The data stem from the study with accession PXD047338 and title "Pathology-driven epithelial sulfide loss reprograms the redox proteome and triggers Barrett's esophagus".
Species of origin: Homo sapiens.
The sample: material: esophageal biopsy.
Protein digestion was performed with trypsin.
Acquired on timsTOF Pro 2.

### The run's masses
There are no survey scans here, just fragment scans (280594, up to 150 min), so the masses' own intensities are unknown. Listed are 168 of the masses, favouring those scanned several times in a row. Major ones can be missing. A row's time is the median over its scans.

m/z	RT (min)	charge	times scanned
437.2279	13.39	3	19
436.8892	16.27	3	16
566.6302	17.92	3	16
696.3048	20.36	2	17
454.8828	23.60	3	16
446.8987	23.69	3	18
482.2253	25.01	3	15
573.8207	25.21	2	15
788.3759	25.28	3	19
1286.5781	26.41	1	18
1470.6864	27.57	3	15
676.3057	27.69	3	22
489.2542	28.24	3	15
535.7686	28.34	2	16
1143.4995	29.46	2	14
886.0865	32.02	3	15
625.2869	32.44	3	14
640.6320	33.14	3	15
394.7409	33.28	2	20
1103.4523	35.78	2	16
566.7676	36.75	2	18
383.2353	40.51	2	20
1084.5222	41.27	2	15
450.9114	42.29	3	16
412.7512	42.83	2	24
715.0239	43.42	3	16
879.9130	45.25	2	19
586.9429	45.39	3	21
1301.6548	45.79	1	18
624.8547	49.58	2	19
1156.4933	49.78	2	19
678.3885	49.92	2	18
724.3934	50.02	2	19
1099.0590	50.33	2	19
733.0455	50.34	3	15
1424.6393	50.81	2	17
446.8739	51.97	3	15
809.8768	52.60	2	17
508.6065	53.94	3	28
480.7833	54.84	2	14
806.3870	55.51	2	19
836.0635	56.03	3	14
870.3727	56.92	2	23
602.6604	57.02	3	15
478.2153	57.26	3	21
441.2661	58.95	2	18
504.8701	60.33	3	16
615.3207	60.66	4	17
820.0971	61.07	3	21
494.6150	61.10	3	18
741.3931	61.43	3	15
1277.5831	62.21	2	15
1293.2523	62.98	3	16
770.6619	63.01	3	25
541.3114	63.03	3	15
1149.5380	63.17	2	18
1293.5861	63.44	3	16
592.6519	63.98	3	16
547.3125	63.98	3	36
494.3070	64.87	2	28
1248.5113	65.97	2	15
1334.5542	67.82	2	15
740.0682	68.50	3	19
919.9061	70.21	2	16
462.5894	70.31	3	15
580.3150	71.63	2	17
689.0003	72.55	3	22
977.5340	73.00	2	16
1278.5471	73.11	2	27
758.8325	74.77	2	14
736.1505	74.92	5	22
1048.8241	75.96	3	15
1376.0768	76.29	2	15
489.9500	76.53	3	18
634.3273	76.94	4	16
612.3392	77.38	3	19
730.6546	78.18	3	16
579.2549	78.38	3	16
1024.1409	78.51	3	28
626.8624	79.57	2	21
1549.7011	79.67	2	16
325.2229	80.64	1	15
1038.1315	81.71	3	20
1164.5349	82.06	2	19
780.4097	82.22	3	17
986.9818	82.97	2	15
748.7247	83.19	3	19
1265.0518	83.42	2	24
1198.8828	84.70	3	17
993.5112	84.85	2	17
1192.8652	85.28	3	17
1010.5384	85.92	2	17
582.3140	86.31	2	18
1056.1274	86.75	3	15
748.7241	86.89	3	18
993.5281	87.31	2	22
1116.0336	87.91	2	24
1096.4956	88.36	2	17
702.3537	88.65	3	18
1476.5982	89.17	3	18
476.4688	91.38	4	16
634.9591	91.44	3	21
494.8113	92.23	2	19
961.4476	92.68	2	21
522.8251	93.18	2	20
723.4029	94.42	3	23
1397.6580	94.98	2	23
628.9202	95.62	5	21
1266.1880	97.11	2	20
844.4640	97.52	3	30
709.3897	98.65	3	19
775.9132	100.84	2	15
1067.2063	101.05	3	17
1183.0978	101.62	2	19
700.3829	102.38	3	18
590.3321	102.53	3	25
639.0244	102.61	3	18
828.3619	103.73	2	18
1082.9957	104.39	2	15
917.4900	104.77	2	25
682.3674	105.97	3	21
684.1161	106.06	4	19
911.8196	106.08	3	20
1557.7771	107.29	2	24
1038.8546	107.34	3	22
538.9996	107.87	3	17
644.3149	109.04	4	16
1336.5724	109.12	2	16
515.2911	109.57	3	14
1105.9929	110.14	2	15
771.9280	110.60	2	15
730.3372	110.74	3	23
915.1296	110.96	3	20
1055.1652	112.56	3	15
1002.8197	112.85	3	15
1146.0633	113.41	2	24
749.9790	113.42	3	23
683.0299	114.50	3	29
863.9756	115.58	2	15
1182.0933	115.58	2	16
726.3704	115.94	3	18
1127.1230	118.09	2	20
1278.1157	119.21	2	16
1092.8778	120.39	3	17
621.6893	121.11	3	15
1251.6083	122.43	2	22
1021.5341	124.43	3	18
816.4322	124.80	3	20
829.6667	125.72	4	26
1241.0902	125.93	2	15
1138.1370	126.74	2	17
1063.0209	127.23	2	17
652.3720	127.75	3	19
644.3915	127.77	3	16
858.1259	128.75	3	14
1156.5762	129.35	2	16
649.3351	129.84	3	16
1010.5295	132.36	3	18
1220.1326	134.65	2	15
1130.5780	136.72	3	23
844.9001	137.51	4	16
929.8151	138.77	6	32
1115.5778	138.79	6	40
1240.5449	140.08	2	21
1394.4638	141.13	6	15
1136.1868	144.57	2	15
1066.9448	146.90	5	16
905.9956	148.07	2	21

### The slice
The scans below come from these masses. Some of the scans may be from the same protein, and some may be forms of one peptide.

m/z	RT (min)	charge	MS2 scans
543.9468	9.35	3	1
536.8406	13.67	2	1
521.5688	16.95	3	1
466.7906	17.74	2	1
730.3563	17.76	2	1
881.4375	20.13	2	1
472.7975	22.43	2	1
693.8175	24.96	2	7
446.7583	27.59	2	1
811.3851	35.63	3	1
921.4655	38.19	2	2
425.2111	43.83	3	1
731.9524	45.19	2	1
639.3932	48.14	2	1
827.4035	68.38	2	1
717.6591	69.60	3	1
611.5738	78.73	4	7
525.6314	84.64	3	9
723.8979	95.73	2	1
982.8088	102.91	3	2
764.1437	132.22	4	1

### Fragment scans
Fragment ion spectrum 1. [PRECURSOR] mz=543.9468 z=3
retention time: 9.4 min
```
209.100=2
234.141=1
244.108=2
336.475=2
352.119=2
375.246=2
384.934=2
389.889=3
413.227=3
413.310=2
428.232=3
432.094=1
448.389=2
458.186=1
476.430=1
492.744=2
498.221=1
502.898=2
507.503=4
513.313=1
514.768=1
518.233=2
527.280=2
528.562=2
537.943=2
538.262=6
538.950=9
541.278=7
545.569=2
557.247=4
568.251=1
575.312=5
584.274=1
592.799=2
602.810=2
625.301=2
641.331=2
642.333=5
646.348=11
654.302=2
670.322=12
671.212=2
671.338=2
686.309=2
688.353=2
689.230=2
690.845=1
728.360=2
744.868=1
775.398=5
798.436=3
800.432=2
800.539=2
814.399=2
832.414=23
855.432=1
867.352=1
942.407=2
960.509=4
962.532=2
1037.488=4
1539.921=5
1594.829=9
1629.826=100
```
What each peak is:
575.312 → y5
646.348 → y6 +A
775.398 → y7 +E
832.414 → y8 +G
960.509 → y9 +K
413.227 → b3 +RQQ
541.278 → b4 +Q
670.322 → b5 +E
855.432 → b7 +KG
428.232 → b7++
492.744 → b8++ +E
728.360 → b13++
814.399 → y8-H2O
584.274 → b10-NH3++
642.333 → a5
537.943 → precursor-H2O+++
538.262 → precursor-NH3+++
1629.826 → precursor
Top hit: RQQQEKGEAEALSR (0.99)
Source protein: Partner of Y14 and mago (PYM1, Q9BRP8)

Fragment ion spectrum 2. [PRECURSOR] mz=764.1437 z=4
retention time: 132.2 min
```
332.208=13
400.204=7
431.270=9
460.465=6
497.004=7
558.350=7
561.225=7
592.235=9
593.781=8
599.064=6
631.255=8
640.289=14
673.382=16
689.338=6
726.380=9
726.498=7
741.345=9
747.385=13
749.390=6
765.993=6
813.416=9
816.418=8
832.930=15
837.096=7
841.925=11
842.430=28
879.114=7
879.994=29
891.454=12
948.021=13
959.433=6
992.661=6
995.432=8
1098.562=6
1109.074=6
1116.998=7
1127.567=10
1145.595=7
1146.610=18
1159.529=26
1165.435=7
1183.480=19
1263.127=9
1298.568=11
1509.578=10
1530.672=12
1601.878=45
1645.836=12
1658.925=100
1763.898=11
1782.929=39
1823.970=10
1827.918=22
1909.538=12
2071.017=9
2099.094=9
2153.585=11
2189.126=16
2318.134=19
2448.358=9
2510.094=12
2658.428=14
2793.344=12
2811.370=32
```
What each peak is:
558.350 → y5
673.382 → y6 +D
749.390 → y13++
813.416 → y15++ +GA
841.925 → y16++ +G
891.454 → y17++ +V
948.021 → y18++ +L
2099.094 → y20 +GF
1263.127 → y24++
842.430 → y24+++
2811.370 → y27 +ASQ
741.345 → b7
1159.529 → b11
832.930 → y16-H2O++
1763.898 → y17-H2O
1098.562 → y21-H2O++
2793.344 → y27-H2O
995.432 → b10-NH3
Top hit: ELASQPDVDGFLVGGASLKPEFVDIINAK and an aluminium ion in place of three protons (+23.958 Da), position not fixed by the fragments (0.40)
Source protein: Triosephosphate isomerase (TPI1, P60174), if the peptide is right

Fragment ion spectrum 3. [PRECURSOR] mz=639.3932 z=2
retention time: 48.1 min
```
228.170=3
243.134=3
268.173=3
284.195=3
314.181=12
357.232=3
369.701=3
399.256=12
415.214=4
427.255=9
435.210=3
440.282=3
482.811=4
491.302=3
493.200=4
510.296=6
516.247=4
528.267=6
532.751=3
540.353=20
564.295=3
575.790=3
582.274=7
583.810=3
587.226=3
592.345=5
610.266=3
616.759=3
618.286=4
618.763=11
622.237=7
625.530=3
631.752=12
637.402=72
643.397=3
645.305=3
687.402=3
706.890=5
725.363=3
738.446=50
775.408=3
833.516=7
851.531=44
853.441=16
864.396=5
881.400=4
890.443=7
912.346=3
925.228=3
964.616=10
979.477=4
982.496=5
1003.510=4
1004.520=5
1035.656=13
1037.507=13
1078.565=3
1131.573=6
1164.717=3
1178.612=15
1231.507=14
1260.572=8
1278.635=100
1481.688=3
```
What each peak is:
540.353 → y5
637.402 → y6 +P
851.531 → y8 +IT
964.616 → y9 +I
482.811 → y9++
1035.656 → y10 +A
1164.717 → y11 +E
243.134 → b2 +LE
427.255 → b4 +AI
738.446 → b7 +ITP
833.516 → y8-H2O
Top hit: LEAIITPPPAKK (0.99)
Source protein: Core histone macro-H2A.1 (MACROH2A1, O75367)

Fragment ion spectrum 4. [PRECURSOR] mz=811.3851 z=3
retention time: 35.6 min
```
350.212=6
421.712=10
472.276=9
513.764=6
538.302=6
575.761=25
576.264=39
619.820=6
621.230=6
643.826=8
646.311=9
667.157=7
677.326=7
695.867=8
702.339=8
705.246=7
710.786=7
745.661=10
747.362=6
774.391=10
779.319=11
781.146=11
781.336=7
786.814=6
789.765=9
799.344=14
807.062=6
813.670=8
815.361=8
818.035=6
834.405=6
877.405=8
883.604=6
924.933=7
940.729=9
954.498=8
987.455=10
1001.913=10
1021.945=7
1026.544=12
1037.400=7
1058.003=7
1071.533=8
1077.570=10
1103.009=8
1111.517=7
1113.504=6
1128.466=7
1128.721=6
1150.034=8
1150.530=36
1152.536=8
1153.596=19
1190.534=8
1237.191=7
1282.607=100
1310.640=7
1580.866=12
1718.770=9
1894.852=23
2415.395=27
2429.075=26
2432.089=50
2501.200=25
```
What each peak is:
1150.530 → y12
575.761 → y12++
1103.009 → y22++
954.498 → b9
1153.596 → b11 +AQ
774.391 → b15++
Top hit: RATASEQPLAQEPPASGGS(+79.97)PATTK (0.30); else RATASEQPLAQEPPAS(+79.97)GGSPATTK (0.15)
Source protein: Ladinin-1 (LAD1, O00515), if the peptide is right

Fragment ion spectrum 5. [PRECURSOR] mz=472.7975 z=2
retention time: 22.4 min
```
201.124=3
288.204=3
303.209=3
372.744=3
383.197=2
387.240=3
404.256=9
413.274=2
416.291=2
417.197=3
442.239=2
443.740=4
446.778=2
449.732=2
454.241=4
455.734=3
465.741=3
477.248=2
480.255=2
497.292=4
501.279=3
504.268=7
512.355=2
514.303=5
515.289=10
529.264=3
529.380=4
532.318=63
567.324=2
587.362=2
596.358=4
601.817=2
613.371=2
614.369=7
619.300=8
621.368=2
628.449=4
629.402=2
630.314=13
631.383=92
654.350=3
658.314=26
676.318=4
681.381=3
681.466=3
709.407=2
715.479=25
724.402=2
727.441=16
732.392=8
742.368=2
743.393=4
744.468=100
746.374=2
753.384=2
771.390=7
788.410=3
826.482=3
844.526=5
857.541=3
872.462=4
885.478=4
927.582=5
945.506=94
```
What each peak is:
303.209 → y2 +KR
404.256 → y3 +T
532.318 → y4 +Q
631.383 → y5 +V
744.468 → y6 +L
372.744 → y6++
857.541 → y7 +L
201.124 → b2 +SL
413.274 → b4 +LV
387.240 → y3-NH3
514.303 → y4-H2O
515.289 → y4-NH3
613.371 → y5-H2O
614.369 → y5-NH3
727.441 → y6-NH3
Top hit: SLLVQTKR (0.99)
Source protein: Large ribosomal subunit protein uL3 (RPL3, P39023)

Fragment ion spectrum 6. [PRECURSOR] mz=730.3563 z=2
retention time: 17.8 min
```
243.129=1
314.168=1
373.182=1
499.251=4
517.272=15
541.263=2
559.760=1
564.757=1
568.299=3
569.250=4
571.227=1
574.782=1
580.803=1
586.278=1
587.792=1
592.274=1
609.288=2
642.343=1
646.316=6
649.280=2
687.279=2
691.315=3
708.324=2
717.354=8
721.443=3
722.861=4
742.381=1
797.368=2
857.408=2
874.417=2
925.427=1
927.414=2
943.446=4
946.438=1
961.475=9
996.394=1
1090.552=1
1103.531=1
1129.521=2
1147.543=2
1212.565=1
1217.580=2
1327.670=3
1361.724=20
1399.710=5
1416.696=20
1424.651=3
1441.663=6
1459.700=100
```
What each peak is:
517.272 → y5
646.316 → y6 +E
717.354 → y7 +A
961.475 → y9 +SR(+0.98)
1217.580 → y12 +AGQ
609.288 → y12++
314.168 → b3 +ELA
499.251 → b5 +GQ
586.278 → b6 +S
943.446 → b9 +R(+0.98)AE
857.408 → y8-NH3
1129.521 → y11-NH3
569.250 → b6-NH3
797.368 → b8-NH3
925.427 → b9-H2O
373.182 → internal QSR(+0.98)
Top hit: ELAGQSR(+0.98)AEPASSR (0.90)
Source protein: Ladinin-1 (LAD1, O00515)

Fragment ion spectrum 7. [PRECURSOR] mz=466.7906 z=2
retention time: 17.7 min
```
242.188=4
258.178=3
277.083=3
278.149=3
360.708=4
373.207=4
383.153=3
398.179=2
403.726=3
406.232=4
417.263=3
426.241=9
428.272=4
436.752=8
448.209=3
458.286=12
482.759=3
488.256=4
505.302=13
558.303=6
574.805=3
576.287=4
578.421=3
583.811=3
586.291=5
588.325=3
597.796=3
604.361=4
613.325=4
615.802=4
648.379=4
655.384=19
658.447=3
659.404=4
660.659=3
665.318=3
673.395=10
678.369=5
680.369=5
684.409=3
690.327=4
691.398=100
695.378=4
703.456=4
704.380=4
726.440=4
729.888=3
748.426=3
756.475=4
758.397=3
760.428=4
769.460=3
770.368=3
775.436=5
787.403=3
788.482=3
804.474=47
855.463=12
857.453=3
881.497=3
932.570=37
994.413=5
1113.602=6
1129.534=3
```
What each peak is:
406.232 → y4
505.302 → y5 +V
604.361 → y6 +V
691.398 → y7 +S
804.474 → y8 +I
242.188 → b2 +KI
673.395 → y7-H2O
769.460 → b8-NH3
458.286 → precursor-NH3++
373.207 → internal SVVS
Top hit: KISVVSATK (0.99)
Source protein: Apoptotic chromatin condensation inducer in the nucleus (ACIN1, Q9UKV3)

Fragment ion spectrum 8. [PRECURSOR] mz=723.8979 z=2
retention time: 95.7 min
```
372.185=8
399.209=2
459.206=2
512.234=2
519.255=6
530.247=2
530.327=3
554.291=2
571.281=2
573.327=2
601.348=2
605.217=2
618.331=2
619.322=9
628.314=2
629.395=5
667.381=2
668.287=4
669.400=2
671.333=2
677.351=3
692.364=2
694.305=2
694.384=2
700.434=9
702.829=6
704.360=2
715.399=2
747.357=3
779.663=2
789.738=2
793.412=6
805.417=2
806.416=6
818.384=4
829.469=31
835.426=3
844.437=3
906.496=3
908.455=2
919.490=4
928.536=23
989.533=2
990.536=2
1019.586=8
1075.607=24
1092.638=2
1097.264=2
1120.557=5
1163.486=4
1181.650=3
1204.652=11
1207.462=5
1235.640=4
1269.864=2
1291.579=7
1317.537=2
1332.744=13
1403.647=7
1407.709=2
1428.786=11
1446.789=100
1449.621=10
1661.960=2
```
What each peak is:
530.327 → y4
629.395 → y5 +V
700.434 → y6 +A
829.469 → y7 +E
928.536 → y8 +V
1075.607 → y9 +F
1204.652 → y10 +E
1332.744 → y11 +K
372.185 → b4
519.255 → b5 +F
618.331 → b6 +V
747.357 → b7 +E
1446.789 → precursor
Top hit: GGKEFVEAVLELR (0.99)
Source protein: Core histone macro-H2A.1 (MACROH2A1, O75367)

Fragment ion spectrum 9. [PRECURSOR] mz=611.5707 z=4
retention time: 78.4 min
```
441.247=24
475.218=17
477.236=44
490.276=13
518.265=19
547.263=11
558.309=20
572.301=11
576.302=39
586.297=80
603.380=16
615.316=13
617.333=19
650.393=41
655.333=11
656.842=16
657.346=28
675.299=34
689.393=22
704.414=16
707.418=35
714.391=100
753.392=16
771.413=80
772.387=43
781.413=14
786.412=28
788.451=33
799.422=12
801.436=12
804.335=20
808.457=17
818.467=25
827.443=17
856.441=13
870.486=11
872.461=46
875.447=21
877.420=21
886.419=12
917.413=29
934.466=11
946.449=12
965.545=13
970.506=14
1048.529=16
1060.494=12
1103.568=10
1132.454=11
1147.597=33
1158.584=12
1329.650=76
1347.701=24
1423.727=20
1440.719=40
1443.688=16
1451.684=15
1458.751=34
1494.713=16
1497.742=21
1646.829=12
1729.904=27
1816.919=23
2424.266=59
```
What each peak is:
518.265 → y4
617.333 → y5 +V
714.391 → y6 +P
771.413 → y7 +G
872.461 → y8 +T
753.392 → y21+++
772.387 → y22+++ +G
475.218 → b5
675.299 → b7 +AE
804.335 → b8 +E
917.413 → b9 +L
1158.584 → b11 +KL
615.316 → b12++ +A
1458.751 → b14 +TQ
786.412 → b15++ +L
1729.904 → b17 +TG
650.393 → y6-CH4SO
707.418 → y7-CH4SO
808.457 → y8-CH4SO
656.842 → b13-H2O++
1440.719 → b14-H2O
856.441 → b17-H2O++
Top hit: KGDSSAEELKLATQLTGPVM(+15.99)PVR (0.99)
Source protein: Large ribosomal subunit protein eL13 (RPL13, P26373)

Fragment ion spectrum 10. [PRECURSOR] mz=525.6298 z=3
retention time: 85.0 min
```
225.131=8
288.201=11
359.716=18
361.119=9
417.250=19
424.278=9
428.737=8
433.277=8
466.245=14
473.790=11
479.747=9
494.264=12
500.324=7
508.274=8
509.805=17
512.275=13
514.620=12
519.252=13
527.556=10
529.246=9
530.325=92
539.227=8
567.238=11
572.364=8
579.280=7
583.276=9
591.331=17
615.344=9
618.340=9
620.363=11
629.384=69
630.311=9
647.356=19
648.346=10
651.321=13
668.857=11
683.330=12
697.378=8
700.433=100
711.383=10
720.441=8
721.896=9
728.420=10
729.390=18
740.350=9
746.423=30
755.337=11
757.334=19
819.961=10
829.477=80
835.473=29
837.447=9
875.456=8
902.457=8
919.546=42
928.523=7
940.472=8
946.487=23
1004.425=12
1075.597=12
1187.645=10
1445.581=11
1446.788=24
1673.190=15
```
Relative to scan 8, the neutral mass is about 128.09 Da heavier. Recurring here: that scan's y4, y6, y7 and y9. Shifted by that mass: scan 8's b5 to 647.356 (b6 here), b6 to 746.423 (b7 here), b7 to 875.456 (b8 here).
What each peak is:
288.201 → y2 +LR
417.250 → y3 +E
530.325 → y4 +L
700.433 → y6 +AV
829.477 → y7 +E
1075.597 → y9 +FV
1446.788 → y13
647.356 → b6
746.423 → b7 +V
875.456 → b8 +E
946.487 → b9 +A
1187.645 → y10-NH3
225.131 → b3-H2O
728.420 → b7-H2O
729.390 → b7-NH3
Top hit: KGGKEFVEAVLELR (0.99)
Source protein: Core histone macro-H2A.1 (MACROH2A1, O75367)

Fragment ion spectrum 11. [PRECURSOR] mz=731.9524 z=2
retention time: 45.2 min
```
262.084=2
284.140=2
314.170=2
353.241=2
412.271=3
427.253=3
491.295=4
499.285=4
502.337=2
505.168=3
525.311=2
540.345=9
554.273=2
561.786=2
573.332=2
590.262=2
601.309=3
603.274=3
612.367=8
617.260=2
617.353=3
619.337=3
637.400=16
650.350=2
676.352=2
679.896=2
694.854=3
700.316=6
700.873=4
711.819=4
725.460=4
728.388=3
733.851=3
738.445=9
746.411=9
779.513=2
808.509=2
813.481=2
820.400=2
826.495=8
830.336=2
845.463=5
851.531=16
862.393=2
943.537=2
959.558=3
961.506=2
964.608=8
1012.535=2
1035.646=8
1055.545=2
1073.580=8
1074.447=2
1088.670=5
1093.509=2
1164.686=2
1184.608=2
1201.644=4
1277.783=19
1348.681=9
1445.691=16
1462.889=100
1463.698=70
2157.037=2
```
Against scan 3, the neutral mass is about 185.12 Da heavier. Shared peaks include that scan's y5, y6, y8, y9 and y10. Shifted by that mass: that scan's b4 to 612.367 (b6 here).
What each peak is:
540.345 → y5
637.400 → y6 +P
738.445 → y7 +T
851.531 → y8 +I
964.608 → y9 +I
1035.646 → y10 +A
1164.686 → y11 +E
1277.783 → y12 +L
499.285 → b5
612.367 → b6 +I
725.460 → b7 +I
826.495 → b8 +T
1462.889 → precursor
314.170 → internal LEA
427.253 → internal LEAI
491.295 → internal PPPAK
Top hit: GKLEAIITPPPAKK (0.99)
Source protein: Core histone macro-H2A.1 (MACROH2A1, O75367)
Likely interfering peptide: NM(+15.99)QDLVEDLKNK [z=2] - b2 262.084, b4 505.168, y5 617.353, y7 845.463, y9 1073.580

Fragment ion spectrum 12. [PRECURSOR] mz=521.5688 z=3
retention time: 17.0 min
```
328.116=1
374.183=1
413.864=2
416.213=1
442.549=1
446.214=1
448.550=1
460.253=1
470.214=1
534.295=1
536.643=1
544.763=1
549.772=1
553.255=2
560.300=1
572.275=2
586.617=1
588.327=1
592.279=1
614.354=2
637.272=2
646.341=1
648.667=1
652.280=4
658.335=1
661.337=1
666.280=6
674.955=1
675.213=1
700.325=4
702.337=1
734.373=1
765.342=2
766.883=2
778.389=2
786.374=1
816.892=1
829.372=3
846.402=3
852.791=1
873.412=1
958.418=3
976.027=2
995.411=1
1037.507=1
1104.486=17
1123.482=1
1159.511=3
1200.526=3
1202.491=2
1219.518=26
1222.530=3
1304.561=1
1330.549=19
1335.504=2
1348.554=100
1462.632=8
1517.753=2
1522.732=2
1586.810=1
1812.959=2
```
What each peak is:
846.402 → y6
1104.486 → y8 +EE
1219.518 → y9 +D
1348.554 → y10 +E
572.275 → y4-NH3
700.325 → y5-NH3
829.372 → y6-NH3
958.418 → y7-NH3
1202.491 → y9-NH3
1330.549 → y10-H2O
666.280 → y10-NH3++
Top hit: TLEDEEEQERER (0.90)
Source protein: Ladinin-1 (LAD1, O00515)

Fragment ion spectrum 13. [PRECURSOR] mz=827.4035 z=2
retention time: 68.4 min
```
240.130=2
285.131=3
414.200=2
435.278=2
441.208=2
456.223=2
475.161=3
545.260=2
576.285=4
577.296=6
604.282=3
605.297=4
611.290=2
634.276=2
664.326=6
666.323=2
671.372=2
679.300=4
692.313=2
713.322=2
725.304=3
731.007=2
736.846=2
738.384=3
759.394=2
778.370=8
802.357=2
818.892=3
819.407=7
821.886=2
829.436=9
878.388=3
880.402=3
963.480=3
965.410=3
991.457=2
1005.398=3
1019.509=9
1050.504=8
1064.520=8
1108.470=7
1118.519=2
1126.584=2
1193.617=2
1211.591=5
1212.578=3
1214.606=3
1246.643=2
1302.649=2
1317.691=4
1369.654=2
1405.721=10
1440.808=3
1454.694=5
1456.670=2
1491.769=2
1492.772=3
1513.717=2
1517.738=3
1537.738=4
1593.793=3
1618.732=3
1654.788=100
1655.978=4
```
What each peak is: no ion series assigned
Top hit: unknown

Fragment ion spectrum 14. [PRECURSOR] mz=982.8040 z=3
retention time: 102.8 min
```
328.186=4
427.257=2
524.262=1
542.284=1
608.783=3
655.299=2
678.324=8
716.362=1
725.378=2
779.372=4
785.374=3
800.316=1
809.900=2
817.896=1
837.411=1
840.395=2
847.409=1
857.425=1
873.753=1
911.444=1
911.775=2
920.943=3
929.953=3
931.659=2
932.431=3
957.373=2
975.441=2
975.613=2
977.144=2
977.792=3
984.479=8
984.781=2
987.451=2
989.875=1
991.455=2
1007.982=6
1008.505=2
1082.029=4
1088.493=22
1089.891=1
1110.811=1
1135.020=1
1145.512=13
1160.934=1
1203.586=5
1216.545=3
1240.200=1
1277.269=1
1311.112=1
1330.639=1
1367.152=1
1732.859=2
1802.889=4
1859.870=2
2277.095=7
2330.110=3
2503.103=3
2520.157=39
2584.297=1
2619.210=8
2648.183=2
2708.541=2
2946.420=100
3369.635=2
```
What each peak is:
678.324 → y6
779.372 → y7 +T
991.455 → y9 +PD
1088.493 → y10 +P
1145.512 → y11 +G
1216.545 → y12 +A
608.783 → y12++
1007.982 → y19++
2520.157 → y23
2619.210 → y24 +V
873.753 → y24+++
911.444 → y25+++ +L
328.186 → b3 +VDL
427.257 → b4 +V
542.284 → b5 +D
785.374 → b7 +EN
932.431 → b8 +F
716.362 → b12++
929.953 → b17++
2503.103 → y23-NH3
524.262 → b5-H2O
857.425 → b15-NH3++
920.943 → b17-H2O++
977.144 → precursor-NH3+++
2946.420 → precursor
911.775 → y25+++ M+1
Top hit: VDLVDENFTELRGEIAGPPDTPYEGGR (0.90)
Source protein: Ubiquitin-conjugating enzyme E2 K (UBE2K, P61086)

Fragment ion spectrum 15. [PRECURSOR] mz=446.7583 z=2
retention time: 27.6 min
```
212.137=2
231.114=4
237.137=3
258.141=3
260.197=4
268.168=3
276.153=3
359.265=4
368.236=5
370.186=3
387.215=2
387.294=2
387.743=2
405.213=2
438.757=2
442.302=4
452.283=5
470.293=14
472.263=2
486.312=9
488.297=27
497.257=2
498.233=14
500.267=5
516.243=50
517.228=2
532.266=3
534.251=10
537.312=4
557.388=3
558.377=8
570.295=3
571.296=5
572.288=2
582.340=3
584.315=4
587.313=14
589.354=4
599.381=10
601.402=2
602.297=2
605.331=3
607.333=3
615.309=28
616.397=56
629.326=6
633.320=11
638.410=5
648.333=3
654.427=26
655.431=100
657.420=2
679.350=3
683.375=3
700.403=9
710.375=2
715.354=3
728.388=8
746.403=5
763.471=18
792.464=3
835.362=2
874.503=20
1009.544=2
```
What each peak is:
260.197 → y2 +LK
359.265 → y3 +V
616.397 → y5 +KE
763.471 → y6 +F
405.213 → b3 +EFK
534.251 → b4 +E
633.320 → b5 +V
746.403 → b6 +L
470.293 → y4-H2O
599.381 → y5-NH3
516.243 → b4-H2O
517.228 → b4-NH3
615.309 → b5-H2O
728.388 → b6-H2O
605.331 → a5
Top hit: EFKEVLK (0.99)
Source protein: Ubiquitin-conjugating enzyme E2 K (UBE2K, P61086)

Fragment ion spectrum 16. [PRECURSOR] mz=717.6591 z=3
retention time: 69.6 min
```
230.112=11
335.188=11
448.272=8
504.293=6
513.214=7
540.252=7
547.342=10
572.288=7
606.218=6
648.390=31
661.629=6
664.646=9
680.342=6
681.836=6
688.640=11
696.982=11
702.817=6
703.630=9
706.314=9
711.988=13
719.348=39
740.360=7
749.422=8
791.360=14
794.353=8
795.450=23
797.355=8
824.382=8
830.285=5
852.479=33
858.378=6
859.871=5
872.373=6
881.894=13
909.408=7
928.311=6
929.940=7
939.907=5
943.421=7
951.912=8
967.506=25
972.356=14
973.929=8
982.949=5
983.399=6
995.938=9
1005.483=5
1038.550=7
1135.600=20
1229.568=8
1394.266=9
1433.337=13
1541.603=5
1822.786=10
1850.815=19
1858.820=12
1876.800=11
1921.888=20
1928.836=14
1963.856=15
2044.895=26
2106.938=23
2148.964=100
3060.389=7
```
What each peak is:
335.188 → y3 +STK
448.272 → y4 +L
547.342 → y5 +V
648.390 → y6 +T
795.450 → y7 +F
852.479 → y8 +G
967.506 → y9 +D
1038.550 → y10 +A
1135.600 → y11 +P
1850.815 → y18
1921.888 → y19 +A
230.112 → b3 +AAS
995.938 → y20-H2O++
711.988 → precursor-NH3+++
Top hit: AASADSTTEGTPADGFTVLSTK with an aluminium ion in place of three protons (+23.958 Da); the site is not settled (0.90)
Source protein: Core histone macro-H2A.1 (MACROH2A1, O75367)

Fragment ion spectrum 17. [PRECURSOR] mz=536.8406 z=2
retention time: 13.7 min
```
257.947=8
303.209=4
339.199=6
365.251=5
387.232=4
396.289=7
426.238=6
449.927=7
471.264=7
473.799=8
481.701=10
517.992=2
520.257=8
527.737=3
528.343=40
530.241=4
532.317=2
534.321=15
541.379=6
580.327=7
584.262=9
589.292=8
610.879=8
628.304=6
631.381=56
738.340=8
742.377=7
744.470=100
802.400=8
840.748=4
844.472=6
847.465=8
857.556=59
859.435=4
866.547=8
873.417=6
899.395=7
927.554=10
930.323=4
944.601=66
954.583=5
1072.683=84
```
Compared with scan 5, the neutral mass is about 128.09 Da heavier. Recurring here: scan 5's y2, y4, y5, y6 and y7.
What each peak is:
303.209 → y2 +KR
532.317 → y4 +QT
631.381 → y5 +V
744.470 → y6 +L
857.556 → y7 +L
944.601 → y8 +S
541.379 → b5
387.232 → y3-NH3
927.554 → y8-NH3
1072.683 → precursor
Top hit: KSLLVQTKR (0.99)
Source protein: Large ribosomal subunit protein uL3 (RPL3, P39023)

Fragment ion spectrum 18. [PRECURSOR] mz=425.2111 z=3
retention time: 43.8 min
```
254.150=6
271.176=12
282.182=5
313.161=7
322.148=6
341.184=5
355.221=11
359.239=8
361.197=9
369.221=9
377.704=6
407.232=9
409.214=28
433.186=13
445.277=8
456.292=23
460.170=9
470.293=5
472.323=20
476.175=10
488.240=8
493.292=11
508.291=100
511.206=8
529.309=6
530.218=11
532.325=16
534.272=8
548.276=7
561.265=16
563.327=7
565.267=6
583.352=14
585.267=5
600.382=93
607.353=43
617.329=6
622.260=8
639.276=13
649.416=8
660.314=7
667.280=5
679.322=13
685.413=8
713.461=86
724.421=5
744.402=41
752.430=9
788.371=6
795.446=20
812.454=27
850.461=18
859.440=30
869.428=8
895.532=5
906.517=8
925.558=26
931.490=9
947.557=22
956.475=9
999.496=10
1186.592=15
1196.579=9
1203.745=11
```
What each peak is:
409.214 → y3 +YAR
508.291 → y4 +V
607.353 → y5 +V
744.402 → y6 +H
859.440 → y7 +D
956.475 → y8 +P
1186.592 → y10 +FT(-18.01)
530.218 → b5
667.280 → b6 +H
548.276 → internal PDHVV
Top hit: SFT(-18.01)PDHVVYAR (0.50); else S(-18.01)FTPDHVVYAR (0.35)
Source protein: Caveolae-associated protein 1 (CAVIN1, Q6NZI2)

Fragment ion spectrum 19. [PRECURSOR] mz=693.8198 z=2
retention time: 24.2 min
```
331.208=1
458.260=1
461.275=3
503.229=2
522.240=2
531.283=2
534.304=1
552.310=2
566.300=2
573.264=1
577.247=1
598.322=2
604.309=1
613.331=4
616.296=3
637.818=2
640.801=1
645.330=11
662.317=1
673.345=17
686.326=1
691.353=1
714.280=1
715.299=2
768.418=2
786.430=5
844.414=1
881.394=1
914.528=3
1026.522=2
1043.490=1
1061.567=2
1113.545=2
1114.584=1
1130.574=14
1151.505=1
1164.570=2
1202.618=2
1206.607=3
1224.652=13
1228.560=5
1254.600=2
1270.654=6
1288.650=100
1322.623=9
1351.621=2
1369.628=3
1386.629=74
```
What each peak is:
461.275 → y4
673.345 → y6 +PD
786.430 → y7 +L
914.528 → y8 +K
1061.567 → y9 +M(+15.99)
531.283 → y9++
1228.560 → y10 +S(+79.97)
714.280 → b6
768.418 → y7-H2O
1130.574 → y10-H3PO4
503.229 → b5-H3PO4
1043.490 → b10-H3PO4
522.240 → b10-H3PO4++
1386.629 → precursor
Top hit: SAS(+79.97)M(+15.99)KLPDNTVK (0.80); else S(+79.97)ASM(+15.99)KLPDNTVK (0.15)
Source protein: Ladinin-1 (LAD1, O00515)

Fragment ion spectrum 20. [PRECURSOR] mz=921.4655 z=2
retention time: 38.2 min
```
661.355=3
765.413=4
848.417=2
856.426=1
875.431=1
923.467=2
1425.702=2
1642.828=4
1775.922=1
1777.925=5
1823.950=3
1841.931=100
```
What each peak is:
661.355 → y7
875.431 → y9 +VN(+0.98)
1642.828 → y15
848.417 → b16++
1841.931 → precursor
Top hit: KAHLM(+15.99)EIQVN(+0.98)GGTVAEK (0.45)
Source protein: Large ribosomal subunit protein uL3 (RPL3, P39023), if the peptide is right

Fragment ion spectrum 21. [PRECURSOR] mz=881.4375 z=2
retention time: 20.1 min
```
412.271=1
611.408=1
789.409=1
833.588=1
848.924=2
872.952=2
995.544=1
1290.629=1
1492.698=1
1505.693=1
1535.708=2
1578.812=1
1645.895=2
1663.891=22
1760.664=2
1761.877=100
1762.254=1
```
What each peak is:
995.544 → y10
1290.629 → y12 +KS(+79.97)
1761.877 → precursor
Top hit: ALASEKS(+79.97)PTADAKPAPK (0.45)
Source protein: Ladinin-1 (LAD1, O00515), if the peptide is right

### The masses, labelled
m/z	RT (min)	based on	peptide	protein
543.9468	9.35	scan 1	RQQQEKGEAEALSR	PYM1
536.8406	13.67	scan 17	KSLLVQTKR	RPL3
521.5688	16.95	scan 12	TLEDEEEQERER	LAD1
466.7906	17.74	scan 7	KISVVSATK	ACIN1
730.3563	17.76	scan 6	ELAGQSR(+0.98)AEPASSR	LAD1
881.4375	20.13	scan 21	ALASEKS(+79.97)PTADAKPAPK (only a guess)	LAD1, if the peptide is right
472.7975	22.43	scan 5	SLLVQTKR	RPL3
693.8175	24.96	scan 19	SAS(+79.97)M(+15.99)KLPDNTVK (site uncertain)	LAD1
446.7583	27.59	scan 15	EFKEVLK	UBE2K
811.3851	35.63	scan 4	RATASEQPLAQEPPASGGS(+79.97)PATTK (only a guess)	LAD1, if the peptide is right
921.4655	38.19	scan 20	KAHLM(+15.99)EIQVN(+0.98)GGTVAEK (only a guess)	RPL3, if the peptide is right
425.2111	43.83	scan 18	SFT(-18.01)PDHVVYAR (site uncertain)	CAVIN1
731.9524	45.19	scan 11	GKLEAIITPPPAKK	MACROH2A1
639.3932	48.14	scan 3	LEAIITPPPAKK	MACROH2A1
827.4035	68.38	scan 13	unassigned	-
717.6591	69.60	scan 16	AASADSTTEGTPADGFTVLSTK with an aluminium ion in place of three protons (+23.958 Da); the site is not settled	MACROH2A1
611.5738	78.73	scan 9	KGDSSAEELKLATQLTGPVM(+15.99)PVR	RPL13
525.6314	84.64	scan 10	KGGKEFVEAVLELR	MACROH2A1
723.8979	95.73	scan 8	GGKEFVEAVLELR	MACROH2A1
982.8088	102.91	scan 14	VDLVDENFTELRGEIAGPPDTPYEGGR	UBE2K
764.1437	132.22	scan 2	ELASQPDVDGFLVGGASLKPEFVDIINAK plus an aluminium ion in place of three protons (+23.958 Da), site not determined (only a guess)	TPI1, if the peptide is right

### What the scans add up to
- Scans 3, 8, 10, 11 and 16: 5 peptides of Core histone macro-H2A.1 (MACROH2A1, O75367). These scans cover residues 122-135, 168-189 and 233-246 of its 369 residues.
- Scans 5 and 17: 2 peptides of Large ribosomal subunit protein uL3 (RPL3, P39023). These scans cover residues 349-357 of its 403 residues. Scan 20 may belong here too.
- Scans 6, 12 and 19: 3 peptides of Ladinin-1 (LAD1, O00515). These scans cover residues 19-30, 392-403 and 448-461 of its 517 residues. Scans 4 and 21 may belong here too.
- Scans 14 and 15: 2 peptides of Ubiquitin-conjugating enzyme E2 K (UBE2K, P61086). These scans cover residues 12-18 and 29-55 of its 200 residues.